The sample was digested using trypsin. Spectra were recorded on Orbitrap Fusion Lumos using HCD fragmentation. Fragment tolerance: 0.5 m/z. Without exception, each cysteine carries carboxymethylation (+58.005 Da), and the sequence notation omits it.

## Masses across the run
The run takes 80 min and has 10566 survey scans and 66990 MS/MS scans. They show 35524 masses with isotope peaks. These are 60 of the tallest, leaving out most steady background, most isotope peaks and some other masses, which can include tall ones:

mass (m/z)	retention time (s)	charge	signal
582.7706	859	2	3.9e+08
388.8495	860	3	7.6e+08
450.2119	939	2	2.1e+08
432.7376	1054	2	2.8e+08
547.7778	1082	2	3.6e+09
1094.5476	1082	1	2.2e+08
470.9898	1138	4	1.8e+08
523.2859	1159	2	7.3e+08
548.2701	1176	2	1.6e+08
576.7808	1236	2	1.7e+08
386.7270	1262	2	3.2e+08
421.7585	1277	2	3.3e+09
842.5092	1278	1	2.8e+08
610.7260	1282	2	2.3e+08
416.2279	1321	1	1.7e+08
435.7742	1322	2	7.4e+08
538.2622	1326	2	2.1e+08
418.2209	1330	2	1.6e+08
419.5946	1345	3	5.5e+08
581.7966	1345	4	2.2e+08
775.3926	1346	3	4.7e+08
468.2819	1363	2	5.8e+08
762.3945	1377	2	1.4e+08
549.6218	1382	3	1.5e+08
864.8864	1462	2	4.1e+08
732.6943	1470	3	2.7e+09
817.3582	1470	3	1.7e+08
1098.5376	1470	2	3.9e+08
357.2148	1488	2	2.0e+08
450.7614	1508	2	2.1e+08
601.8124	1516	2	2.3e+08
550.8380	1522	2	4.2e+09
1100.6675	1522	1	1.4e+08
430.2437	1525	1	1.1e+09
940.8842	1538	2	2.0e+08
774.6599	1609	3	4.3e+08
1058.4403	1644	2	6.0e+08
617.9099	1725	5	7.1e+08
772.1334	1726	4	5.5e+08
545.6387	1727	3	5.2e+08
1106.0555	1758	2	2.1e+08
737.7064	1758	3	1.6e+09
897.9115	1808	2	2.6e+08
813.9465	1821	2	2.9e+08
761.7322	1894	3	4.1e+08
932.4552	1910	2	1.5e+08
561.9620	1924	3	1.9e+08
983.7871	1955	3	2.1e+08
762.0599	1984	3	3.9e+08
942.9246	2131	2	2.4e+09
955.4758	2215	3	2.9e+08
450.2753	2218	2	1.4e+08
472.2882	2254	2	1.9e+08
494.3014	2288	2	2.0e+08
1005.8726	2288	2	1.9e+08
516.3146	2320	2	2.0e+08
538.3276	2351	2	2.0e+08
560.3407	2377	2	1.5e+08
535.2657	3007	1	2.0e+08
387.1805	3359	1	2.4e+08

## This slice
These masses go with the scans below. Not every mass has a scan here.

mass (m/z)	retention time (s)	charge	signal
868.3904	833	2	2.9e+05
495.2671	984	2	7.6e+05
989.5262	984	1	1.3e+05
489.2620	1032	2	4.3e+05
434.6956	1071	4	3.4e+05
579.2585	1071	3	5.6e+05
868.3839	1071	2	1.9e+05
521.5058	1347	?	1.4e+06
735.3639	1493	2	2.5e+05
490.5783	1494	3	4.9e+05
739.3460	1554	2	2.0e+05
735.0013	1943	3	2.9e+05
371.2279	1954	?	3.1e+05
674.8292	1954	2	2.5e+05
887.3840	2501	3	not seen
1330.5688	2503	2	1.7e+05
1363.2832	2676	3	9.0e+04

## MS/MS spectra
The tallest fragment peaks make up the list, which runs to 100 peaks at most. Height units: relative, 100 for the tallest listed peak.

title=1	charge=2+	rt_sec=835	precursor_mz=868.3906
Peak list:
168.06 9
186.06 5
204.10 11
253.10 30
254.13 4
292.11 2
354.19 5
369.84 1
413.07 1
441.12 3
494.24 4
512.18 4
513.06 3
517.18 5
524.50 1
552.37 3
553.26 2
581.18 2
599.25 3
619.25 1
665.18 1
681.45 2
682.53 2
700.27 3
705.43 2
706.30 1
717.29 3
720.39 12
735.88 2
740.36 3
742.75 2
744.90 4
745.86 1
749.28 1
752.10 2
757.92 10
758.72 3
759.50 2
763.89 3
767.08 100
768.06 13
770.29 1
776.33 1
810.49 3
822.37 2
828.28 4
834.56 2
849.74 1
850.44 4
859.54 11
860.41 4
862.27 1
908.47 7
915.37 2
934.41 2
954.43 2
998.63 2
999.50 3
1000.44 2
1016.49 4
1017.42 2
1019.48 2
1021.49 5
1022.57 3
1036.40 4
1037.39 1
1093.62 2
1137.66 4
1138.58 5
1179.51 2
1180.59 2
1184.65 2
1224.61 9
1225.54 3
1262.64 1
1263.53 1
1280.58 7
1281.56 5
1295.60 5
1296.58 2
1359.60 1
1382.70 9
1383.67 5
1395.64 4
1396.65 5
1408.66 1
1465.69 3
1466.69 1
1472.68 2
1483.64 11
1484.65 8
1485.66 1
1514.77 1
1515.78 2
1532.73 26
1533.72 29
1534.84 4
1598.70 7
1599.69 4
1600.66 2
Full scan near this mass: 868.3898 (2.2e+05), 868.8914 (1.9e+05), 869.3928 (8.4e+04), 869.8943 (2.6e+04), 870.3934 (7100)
Likeliest peptide: HDTSASTQSTPAS[HexNAc]SR [about even, 45%] or HDTSASTQSTPASS[HexNAc]R [about even, 45%]
Fragment ions, taking the likeliest candidate:
* 253.10 = b2
* 354.19 = b3
* 441.12 = b4
* 494.24 = b5-H2O
* 512.18 = b5
* 552.37 = y3
* 581.18 = b6-H2O
* 599.25 = b6
* 700.27 = b7
* 720.39 = y5
* 810.49 = b8-H2O
* 828.28 = b8
* 859.54 = prec-H2O(2+)
* 908.47 = y7
* 915.37 = b9
* 999.50 = b10-NH3
* 1000.44 = b10-NH3+i
* 1016.49 = b10
* 1017.42 = b10+i
* 1137.66 = y9
* 1224.61 = y10
* 1225.54 = y10+i
* 1295.60 = y11
* 1296.58 = y11+i
* 1382.70 = y12
* 1383.67 = y12+i
* 1465.69 = y13-H2O
* 1483.64 = y13
* 1484.65 = y13+i
* 1533.72 = a14
* 1598.70 = y14
* 1599.69 = y14+i

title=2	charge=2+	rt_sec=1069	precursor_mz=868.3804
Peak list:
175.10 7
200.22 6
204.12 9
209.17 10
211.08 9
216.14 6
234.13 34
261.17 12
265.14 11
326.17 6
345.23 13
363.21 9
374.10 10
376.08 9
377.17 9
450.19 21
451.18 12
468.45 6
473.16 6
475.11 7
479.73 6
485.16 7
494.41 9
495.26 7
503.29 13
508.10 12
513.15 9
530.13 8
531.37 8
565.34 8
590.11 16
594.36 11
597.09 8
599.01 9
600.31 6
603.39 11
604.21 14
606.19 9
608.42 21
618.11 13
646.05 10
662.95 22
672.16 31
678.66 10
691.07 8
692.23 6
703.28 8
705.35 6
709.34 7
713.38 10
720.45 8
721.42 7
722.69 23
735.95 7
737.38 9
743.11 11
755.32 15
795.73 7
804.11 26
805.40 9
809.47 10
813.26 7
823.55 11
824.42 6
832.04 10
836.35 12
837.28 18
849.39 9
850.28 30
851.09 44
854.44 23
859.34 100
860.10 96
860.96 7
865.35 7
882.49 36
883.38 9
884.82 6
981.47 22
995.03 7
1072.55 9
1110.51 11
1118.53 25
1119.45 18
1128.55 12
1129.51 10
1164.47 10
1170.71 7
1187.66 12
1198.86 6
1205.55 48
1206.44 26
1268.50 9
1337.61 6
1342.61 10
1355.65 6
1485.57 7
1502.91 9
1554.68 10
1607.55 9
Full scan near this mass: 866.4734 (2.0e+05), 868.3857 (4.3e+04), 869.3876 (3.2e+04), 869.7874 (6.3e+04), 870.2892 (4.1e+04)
Likeliest peptide: EYTHSHVCISASESK [almost certain, 99%]
Fragment ions:
* 216.14 = y2-H2O
* 234.13 = y2
* 265.14 = a2
* 345.23 = y3-H2O
* 363.21 = y3
* 376.08 = b3-H2O
* 450.19 = y4
* 503.29 = a4 or y5-H2O
* 513.15 = b4-H2O
* 600.31 = b5-H2O
* 603.39 = y11(2+)
* 608.42 = y6 or b10(2+)
* 672.16 = y12(2+)
* 737.38 = b6-H2O
* 755.32 = b6
* 804.11 = y14(2+)
* 836.35 = b7-H2O
* 854.44 = b7
* 859.34 = prec-H2O(2+)
* 865.35 = y8-NH3
* 882.49 = y8
* 883.38 = y8+i
* 981.47 = y9
* 1110.51 = b9-H2O
* 1118.53 = y10
* 1119.45 = y10+i
* 1128.55 = b9
* 1129.51 = b9+i
* 1205.55 = y11
* 1206.44 = y11+i
* 1268.50 = b11-H2O
* 1342.61 = y12
* 1355.65 = b12-H2O
* 1485.57 = b13-NH3

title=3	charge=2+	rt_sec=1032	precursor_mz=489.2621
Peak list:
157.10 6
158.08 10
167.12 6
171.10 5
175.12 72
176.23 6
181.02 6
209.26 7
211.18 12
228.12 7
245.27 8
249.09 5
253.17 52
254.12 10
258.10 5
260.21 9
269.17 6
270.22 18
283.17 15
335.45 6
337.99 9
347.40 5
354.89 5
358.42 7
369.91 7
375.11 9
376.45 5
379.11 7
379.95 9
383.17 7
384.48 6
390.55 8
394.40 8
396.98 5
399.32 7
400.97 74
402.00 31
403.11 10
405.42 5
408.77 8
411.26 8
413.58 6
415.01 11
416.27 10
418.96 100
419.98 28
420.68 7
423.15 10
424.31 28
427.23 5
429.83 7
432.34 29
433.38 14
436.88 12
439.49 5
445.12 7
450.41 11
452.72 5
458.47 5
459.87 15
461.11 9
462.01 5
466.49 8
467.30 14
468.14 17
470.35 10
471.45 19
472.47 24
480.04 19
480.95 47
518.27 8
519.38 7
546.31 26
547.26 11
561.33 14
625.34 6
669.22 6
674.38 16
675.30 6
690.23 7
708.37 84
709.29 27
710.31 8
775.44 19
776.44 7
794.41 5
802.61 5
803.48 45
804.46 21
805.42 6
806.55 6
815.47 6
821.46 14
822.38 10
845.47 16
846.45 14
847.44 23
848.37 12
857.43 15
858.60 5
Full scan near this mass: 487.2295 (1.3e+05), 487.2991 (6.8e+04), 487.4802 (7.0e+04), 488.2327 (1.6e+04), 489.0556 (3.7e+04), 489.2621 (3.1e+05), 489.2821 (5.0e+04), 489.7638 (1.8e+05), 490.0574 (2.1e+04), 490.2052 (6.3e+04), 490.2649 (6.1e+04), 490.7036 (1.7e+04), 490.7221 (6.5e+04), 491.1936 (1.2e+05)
Likeliest peptide: LRFEQER [about even, 60%] or anything else [about even, 40%]
Fragment ions:
* 157.10 = y1-H2O
* 158.08 = y1-NH3
* 175.12 = y1
* 253.17 = b2-NH3
* 270.22 = b2
* 399.32 = b3-H2O
* 432.34 = y3
* 546.31 = b4
* 547.26 = b4+i
* 561.33 = y4
* 674.38 = b5
* 675.30 = b5+i
* 708.37 = y5
* 709.29 = y5+i
* 775.44 = a6
* 803.48 = b6
* 804.46 = b6+i
* 847.44 = y6-NH3
* 848.37 = y6-NH3+i

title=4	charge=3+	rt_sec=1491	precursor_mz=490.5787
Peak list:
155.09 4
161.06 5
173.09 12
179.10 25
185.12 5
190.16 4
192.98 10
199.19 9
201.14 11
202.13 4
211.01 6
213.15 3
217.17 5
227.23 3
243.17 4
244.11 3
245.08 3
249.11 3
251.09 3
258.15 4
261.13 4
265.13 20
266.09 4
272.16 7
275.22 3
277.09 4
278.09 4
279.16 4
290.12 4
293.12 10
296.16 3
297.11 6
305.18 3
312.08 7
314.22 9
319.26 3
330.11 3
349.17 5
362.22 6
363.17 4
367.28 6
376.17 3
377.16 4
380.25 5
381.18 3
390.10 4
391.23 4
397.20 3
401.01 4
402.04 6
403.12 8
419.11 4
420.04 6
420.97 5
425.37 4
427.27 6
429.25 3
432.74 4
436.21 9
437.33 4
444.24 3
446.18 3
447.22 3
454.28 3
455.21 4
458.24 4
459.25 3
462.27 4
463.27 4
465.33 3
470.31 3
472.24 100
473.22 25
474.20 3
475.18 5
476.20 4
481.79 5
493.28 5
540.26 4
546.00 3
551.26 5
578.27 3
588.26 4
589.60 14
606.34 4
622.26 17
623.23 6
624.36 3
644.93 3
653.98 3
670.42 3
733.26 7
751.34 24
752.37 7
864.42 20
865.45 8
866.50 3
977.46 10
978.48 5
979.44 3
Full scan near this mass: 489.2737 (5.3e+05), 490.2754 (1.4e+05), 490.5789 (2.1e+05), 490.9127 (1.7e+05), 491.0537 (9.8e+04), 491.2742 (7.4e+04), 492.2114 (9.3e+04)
Likeliest peptide: YESLLLEADCKK [almost certain, 99%]
Fragment ions:
* 265.13 = a2
* 275.22 = y2
* 293.12 = b2
* 436.21 = y3
* 475.18 = b4-H2O
* 493.28 = b4
* 551.26 = y4
* 588.26 = b5-H2O
* 589.60 = y10(2+) or b10-H2O(2+)
* 606.34 = b5
* 622.26 = y5
* 623.23 = y5+i
* 751.34 = y6
* 752.37 = y6+i
* 864.42 = y7
* 865.45 = y7+i
* 977.46 = y8
* 978.48 = y8+i

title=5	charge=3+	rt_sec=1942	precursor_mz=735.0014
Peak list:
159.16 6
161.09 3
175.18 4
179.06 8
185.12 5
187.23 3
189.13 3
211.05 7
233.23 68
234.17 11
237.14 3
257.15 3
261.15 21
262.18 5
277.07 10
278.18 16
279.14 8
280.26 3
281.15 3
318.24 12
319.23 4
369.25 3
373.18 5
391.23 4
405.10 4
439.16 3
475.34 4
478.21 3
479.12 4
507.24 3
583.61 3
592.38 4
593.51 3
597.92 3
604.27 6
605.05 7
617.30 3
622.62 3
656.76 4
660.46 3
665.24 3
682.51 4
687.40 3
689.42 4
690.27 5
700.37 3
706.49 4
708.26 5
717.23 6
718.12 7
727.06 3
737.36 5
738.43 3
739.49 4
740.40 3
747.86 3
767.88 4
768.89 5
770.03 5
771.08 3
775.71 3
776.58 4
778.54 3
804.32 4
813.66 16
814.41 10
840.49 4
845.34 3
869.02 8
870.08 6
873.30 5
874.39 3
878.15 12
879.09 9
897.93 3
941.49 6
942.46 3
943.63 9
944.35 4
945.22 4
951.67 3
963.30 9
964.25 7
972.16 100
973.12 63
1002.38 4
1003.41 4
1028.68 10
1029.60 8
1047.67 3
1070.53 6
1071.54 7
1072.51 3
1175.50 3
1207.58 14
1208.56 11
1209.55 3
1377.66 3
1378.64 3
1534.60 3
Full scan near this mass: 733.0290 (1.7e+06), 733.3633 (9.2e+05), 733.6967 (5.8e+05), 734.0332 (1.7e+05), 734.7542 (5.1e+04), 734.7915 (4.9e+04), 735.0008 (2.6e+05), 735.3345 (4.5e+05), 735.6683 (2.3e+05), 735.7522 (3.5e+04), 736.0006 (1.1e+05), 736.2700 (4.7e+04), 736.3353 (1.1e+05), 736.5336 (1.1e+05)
Likeliest peptide: FLGMESCGIHETTFNSIMK [almost certain, 99%]
Fragment ions:
* 233.23 = a2
* 261.15 = b2
* 278.18 = y2
* 318.24 = b3
* 391.23 = y3
* 478.21 = y4
* 592.38 = y5
* 604.27 = y10(2+)
* 665.24 = b6
* 689.42 = y12(2+)
* 739.49 = y6
* 813.66 = y14(2+)
* 840.49 = y7
* 878.15 = y15(2+)
* 941.49 = y8
* 942.46 = y8+i
* 943.63 = y16(2+)
* 963.30 = b17(2+) or y17-H2O(2+)
* 972.16 = y17(2+)
* 1028.68 = y18(2+)
* 1070.53 = y9
* 1207.58 = y10
* 1208.56 = y10+i
* 1377.66 = y12

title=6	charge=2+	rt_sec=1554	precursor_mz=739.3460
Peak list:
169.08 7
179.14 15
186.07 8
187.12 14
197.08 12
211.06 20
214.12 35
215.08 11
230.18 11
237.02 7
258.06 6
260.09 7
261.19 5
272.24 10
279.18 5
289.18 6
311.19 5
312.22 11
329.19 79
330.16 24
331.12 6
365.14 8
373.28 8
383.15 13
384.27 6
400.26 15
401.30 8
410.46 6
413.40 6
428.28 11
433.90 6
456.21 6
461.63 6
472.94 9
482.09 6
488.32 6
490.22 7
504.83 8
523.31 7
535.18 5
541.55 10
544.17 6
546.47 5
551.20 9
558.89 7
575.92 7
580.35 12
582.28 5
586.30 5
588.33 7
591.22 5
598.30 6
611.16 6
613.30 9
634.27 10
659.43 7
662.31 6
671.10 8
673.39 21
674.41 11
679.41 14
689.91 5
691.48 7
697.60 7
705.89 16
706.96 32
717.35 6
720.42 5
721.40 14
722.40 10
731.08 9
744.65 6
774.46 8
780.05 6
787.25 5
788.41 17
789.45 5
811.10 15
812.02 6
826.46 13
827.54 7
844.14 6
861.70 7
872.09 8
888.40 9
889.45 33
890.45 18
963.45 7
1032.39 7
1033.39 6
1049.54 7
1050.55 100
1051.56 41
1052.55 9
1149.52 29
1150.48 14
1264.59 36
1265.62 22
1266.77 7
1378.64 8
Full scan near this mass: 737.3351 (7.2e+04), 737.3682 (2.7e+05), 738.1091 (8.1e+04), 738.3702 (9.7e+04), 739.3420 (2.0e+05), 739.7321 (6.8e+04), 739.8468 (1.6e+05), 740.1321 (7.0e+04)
Likeliest peptide: VNDVCTN[Deamidated]GQDLIK [highly likely, 95%]
Fragment ions:
* 186.07 = a2
* 197.08 = b2-NH3
* 214.12 = b2
* 260.09 = y2
* 311.19 = b3-H2O
* 312.22 = b3-NH3
* 329.19 = b3
* 373.28 = y3
* 400.26 = a4
* 428.28 = b4
* 488.32 = y4
* 598.30 = y5-H2O
* 662.31 = a6
* 673.39 = y6
* 674.41 = y6+i
* 689.91 = y12(2+)
* 787.25 = b7-H2O
* 788.41 = y7
* 789.45 = y7+i
* 889.45 = y8
* 890.45 = y8+i
* 1032.39 = y9-H2O
* 1050.55 = y9
* 1051.56 = y9+i
* 1149.52 = y10
* 1150.48 = y10+i
* 1264.59 = y11
* 1265.62 = y11+i
* 1378.64 = y12

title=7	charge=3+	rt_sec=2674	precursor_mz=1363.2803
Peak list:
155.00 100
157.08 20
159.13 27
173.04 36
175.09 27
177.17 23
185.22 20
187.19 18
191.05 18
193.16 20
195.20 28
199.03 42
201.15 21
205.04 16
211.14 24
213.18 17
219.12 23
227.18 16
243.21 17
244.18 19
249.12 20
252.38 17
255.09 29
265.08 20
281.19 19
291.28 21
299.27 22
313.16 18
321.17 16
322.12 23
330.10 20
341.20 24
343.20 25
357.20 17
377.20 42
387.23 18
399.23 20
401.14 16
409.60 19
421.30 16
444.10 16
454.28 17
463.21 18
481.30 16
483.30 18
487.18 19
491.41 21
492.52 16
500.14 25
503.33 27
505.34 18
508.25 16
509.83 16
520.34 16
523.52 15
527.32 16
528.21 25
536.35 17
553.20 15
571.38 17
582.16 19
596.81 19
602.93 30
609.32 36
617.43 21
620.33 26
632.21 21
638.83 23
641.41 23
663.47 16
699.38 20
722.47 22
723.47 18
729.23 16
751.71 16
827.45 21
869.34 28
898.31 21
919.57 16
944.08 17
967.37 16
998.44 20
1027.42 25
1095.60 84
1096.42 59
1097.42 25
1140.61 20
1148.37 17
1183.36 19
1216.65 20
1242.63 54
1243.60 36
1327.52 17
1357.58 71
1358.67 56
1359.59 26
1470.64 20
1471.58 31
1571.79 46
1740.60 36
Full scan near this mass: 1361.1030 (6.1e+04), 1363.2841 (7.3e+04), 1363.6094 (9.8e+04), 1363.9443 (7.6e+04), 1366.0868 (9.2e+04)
Likeliest peptide: SLGQNPTEAELQDM[Oxidation]INEVDADGN[Deamidated]GTIDFPEFLTMMAR as its M+1 isotope [more likely than not, 80%] or SLGQNPTEAELQ[Deamidated]DM[Oxidation]INEVDADGNGTIDFPEFLTMMAR as its M+1 isotope [less likely, 5%] or anything else [less likely, 15%]
Fragment ions, taking the likeliest candidate:
* 157.08 = y1-H2O
* 173.04 = a2
* 175.09 = y1
* 201.15 = b2
* 377.20 = y3
* 508.25 = y4
* 609.32 = y5
* 722.47 = y6
* 827.45 = b8
* 869.34 = y7
* 998.44 = y8
* 1027.42 = b10
* 1095.60 = y9
* 1096.42 = y9+i
* 1140.61 = b11
* 1242.63 = y10
* 1243.60 = y10+i
* 1357.58 = y11
* 1358.67 = y11+i
* 1470.64 = y12
* 1571.79 = y13

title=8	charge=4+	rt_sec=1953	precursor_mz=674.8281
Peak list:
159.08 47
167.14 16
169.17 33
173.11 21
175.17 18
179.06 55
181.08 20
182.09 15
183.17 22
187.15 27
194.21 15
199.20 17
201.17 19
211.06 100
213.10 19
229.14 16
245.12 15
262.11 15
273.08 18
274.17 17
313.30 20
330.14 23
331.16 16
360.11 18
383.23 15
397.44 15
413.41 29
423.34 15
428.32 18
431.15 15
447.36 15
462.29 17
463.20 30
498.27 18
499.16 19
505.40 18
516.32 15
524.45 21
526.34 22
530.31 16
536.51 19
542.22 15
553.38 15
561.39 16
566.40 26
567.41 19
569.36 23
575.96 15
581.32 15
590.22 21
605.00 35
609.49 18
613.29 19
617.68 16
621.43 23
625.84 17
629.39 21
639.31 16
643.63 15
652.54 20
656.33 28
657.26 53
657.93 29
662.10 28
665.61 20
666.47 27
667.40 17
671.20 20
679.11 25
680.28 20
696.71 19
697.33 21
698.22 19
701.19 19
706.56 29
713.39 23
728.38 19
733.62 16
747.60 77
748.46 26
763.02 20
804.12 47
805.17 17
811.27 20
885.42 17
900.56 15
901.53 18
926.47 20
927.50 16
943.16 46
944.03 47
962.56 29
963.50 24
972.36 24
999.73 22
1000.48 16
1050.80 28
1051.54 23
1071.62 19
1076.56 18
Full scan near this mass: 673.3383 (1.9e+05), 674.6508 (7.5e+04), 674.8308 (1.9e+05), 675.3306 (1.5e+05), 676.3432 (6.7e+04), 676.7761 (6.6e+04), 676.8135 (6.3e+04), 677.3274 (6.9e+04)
Likeliest peptide: APVDDVTLDYLTALHVAAHCGHYR as its M+1 isotope [almost certain, 99%]
Fragment ions:
* 169.17 = b2
* 175.17 = y1
* 383.23 = b4
* 498.27 = b5
* 605.00 = y10(2+)
* 652.54 = b12(2+)
* 747.60 = y13(2+)
* 804.12 = y14(2+)
* 811.27 = b8
* 885.42 = y15(2+)
* 901.53 = y7
* 926.47 = b9
* 943.16 = y16(2+)
* 972.36 = y8
* 999.73 = y17(2+)

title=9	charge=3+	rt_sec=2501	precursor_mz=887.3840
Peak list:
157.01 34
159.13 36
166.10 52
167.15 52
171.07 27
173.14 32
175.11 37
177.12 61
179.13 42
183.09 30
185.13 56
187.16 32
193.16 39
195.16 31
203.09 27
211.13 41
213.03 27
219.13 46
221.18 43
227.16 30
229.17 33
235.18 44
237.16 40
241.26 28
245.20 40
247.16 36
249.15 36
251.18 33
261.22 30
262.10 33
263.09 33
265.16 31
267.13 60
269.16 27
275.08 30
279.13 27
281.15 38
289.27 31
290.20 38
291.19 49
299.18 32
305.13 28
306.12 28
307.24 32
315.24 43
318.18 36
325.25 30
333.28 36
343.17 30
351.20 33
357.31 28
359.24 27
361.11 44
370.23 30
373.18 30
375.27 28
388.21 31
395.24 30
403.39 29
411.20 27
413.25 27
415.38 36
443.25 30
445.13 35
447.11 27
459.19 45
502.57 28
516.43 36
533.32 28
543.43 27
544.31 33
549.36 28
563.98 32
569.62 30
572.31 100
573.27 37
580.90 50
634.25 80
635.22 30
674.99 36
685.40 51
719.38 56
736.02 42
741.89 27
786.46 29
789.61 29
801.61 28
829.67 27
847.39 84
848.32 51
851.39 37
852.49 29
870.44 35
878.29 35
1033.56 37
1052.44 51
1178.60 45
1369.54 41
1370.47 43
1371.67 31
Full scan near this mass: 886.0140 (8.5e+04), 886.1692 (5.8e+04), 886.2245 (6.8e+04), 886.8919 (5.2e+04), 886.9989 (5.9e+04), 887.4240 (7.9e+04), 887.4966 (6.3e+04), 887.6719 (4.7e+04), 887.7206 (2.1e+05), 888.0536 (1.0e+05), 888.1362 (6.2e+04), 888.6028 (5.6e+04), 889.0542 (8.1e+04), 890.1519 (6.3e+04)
Likeliest peptide: CPEALFQPSFLGMESCGIHETTF [almost certain, 99%]
Fragment ions:
* 166.10 = y1
* 267.13 = y2
* 388.21 = b3
* 459.19 = b4
* 572.31 = b5
* 573.27 = b5+i
* 634.25 = y5
* 635.22 = y5+i
* 674.99 = b12(2+)
* 685.40 = y12(2+)
* 719.38 = b6
* 741.89 = y13(2+)
* 786.46 = y7-H2O
* 847.39 = b7
* 848.32 = b7+i
* 1052.44 = y9
* 1178.60 = b10
* 1369.54 = y12
* 1370.47 = y12+i

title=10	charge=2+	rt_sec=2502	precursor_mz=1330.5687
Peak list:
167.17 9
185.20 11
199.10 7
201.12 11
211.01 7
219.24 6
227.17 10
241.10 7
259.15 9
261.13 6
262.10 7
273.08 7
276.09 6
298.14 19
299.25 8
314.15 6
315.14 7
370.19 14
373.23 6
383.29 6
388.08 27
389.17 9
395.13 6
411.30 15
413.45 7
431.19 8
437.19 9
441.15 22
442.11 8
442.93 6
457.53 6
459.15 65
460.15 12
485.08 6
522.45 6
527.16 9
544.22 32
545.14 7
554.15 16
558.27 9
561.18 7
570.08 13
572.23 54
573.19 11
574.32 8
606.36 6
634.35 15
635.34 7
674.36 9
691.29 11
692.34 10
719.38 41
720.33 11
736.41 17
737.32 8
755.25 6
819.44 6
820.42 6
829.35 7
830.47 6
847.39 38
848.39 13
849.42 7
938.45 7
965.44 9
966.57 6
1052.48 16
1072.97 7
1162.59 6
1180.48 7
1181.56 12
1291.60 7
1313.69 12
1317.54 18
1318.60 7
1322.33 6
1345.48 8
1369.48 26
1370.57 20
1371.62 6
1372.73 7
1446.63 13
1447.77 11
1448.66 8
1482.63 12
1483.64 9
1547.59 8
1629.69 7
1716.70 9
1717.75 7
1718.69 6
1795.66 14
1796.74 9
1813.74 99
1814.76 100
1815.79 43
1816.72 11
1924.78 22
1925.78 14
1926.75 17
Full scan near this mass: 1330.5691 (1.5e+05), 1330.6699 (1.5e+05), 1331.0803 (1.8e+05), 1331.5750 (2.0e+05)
Same neutral mass as scan 9, at another charge and at about the same time. Shared peaks include scan 9's b3, b4, b5, b6, b7, y5, y9 and y12.
Likeliest peptide: CPEALFQPSFLGMESCGIHETTF [almost certain, 99%]
Fragment ions:
* 241.10 = b2-H2O
* 259.15 = b2
* 370.19 = b3-H2O
* 388.08 = b3
* 389.17 = b3+i
* 431.19 = a4
* 441.15 = b4-H2O
* 442.11 = b4-H2O+i
* 459.15 = b4
* 460.15 = b4+i
* 544.22 = a5
* 554.15 = b5-H2O
* 572.23 = b5
* 573.19 = b5+i
* 634.35 = y5
* 635.34 = y5+i
* 691.29 = a6
* 719.38 = b6
* 720.33 = b6+i
* 819.44 = a7
* 829.35 = b7-H2O
* 847.39 = b7
* 848.39 = b7+i
* 965.44 = y8
* 966.57 = y8+i
* 1052.48 = y9
* 1181.56 = y10
* 1291.60 = b11
* 1369.48 = y12
* 1370.57 = y12+i
* 1482.63 = y13
* 1483.64 = y13+i
* 1629.69 = y14
* 1716.70 = y15
* 1717.75 = y15+i
* 1813.74 = y16
* 1814.76 = y16+i
* 1924.78 = y17-NH3
* 1925.78 = y17-NH3+i

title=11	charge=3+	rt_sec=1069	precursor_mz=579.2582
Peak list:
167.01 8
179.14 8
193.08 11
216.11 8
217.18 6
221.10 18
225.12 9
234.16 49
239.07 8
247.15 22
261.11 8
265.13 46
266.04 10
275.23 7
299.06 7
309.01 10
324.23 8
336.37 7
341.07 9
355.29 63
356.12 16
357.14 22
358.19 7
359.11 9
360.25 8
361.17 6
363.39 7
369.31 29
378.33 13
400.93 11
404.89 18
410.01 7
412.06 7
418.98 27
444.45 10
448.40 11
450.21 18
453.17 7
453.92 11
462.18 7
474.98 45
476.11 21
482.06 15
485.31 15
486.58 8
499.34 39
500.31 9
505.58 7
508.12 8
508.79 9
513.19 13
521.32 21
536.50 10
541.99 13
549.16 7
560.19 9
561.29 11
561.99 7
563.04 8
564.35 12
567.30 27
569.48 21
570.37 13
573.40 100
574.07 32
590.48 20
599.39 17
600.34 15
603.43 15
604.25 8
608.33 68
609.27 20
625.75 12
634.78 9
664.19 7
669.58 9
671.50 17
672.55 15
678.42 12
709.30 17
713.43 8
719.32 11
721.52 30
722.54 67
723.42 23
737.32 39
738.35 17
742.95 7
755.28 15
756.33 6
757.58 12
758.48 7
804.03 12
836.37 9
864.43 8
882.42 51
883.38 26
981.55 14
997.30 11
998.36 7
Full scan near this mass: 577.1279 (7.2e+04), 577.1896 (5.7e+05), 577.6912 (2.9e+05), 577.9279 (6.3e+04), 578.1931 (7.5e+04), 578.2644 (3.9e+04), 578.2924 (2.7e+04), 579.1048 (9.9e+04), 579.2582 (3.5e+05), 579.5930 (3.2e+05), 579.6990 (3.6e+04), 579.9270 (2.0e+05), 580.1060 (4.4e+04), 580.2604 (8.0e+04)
The same neutral mass as scan 2, at another charge and at about the same time. The peaks in common include that scan's b6, y2, y4, y8, y9, y11(2+) and y14(2+).
Likeliest peptide: EYTHSHVCISASESK [almost certain, 99%]
Fragment ions:
* 216.11 = y2-H2O
* 234.16 = y2
* 265.13 = a2
* 275.23 = b2-H2O
* 378.33 = b6(2+)
* 450.21 = y4
* 499.34 = b8-H2O(2+)
* 521.32 = y5
* 573.40 = prec-H2O(3+)
* 603.43 = y11(2+)
* 608.33 = y6
* 609.27 = y6+i
* 721.52 = y7
* 722.54 = y13(2+)
* 737.32 = b6-H2O
* 738.35 = b6-H2O+i
* 742.95 = b13-H2O(2+)
* 755.28 = b6
* 756.33 = b6+i
* 804.03 = y14(2+)
* 836.37 = b7-H2O
* 864.43 = y8-H2O
* 882.42 = y8
* 883.38 = y8+i
* 981.55 = y9

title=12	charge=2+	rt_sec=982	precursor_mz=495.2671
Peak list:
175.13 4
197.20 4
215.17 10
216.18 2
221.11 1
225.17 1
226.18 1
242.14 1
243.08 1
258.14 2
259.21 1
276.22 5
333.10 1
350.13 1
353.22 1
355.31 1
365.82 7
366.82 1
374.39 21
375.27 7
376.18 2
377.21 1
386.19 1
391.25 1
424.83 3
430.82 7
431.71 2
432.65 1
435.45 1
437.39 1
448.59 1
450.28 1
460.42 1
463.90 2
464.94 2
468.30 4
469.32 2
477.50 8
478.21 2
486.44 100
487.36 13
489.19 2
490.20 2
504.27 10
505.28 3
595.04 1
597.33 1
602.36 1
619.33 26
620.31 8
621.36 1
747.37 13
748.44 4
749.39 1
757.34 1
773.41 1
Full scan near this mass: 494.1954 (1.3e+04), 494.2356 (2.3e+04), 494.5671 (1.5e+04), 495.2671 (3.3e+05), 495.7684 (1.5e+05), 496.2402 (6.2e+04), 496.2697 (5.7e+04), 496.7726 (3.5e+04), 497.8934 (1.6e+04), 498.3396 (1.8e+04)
Likeliest peptide: ELKDEVTR [almost certain, 99%]
Fragment ions:
* 175.13 = y1
* 215.17 = a2
* 276.22 = y2
* 374.39 = y6(2+)
* 375.27 = y3
* 376.18 = y3+i
* 430.82 = y7(2+)
* 468.30 = b4-H2O
* 486.44 = prec-H2O(2+)
* 504.27 = y4
* 505.28 = y4+i
* 619.33 = y5
* 620.31 = y5+i
* 747.37 = y6
* 748.44 = y6+i

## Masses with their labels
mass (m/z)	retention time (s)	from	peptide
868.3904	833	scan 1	HDTSASTQSTPAS[HexNAc]SR (site uncertain)
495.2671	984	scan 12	ELKDEVTR
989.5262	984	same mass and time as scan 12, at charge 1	ELKDEVTR
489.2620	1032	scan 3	LRFEQER (uncertain)
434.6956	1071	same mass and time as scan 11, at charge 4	EYTHSHVCISASESK
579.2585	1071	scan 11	EYTHSHVCISASESK
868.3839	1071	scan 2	EYTHSHVCISASESK
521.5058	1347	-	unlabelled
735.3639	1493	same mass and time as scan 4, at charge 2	YESLLLEADCKK
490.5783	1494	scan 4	YESLLLEADCKK
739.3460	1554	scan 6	VNDVCTN[Deamidated]GQDLIK
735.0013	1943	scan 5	FLGMESCGIHETTFNSIMK
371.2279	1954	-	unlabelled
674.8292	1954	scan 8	APVDDVTLDYLTALHVAAHCGHYR as its M+1 isotope
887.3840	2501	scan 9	CPEALFQPSFLGMESCGIHETTF
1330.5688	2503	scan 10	CPEALFQPSFLGMESCGIHETTF
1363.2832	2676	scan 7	SLGQNPTEAELQDM[Oxidation]INEVDADGN[Deamidated]GTIDFPEFLTMMAR as its M+1 isotope (uncertain)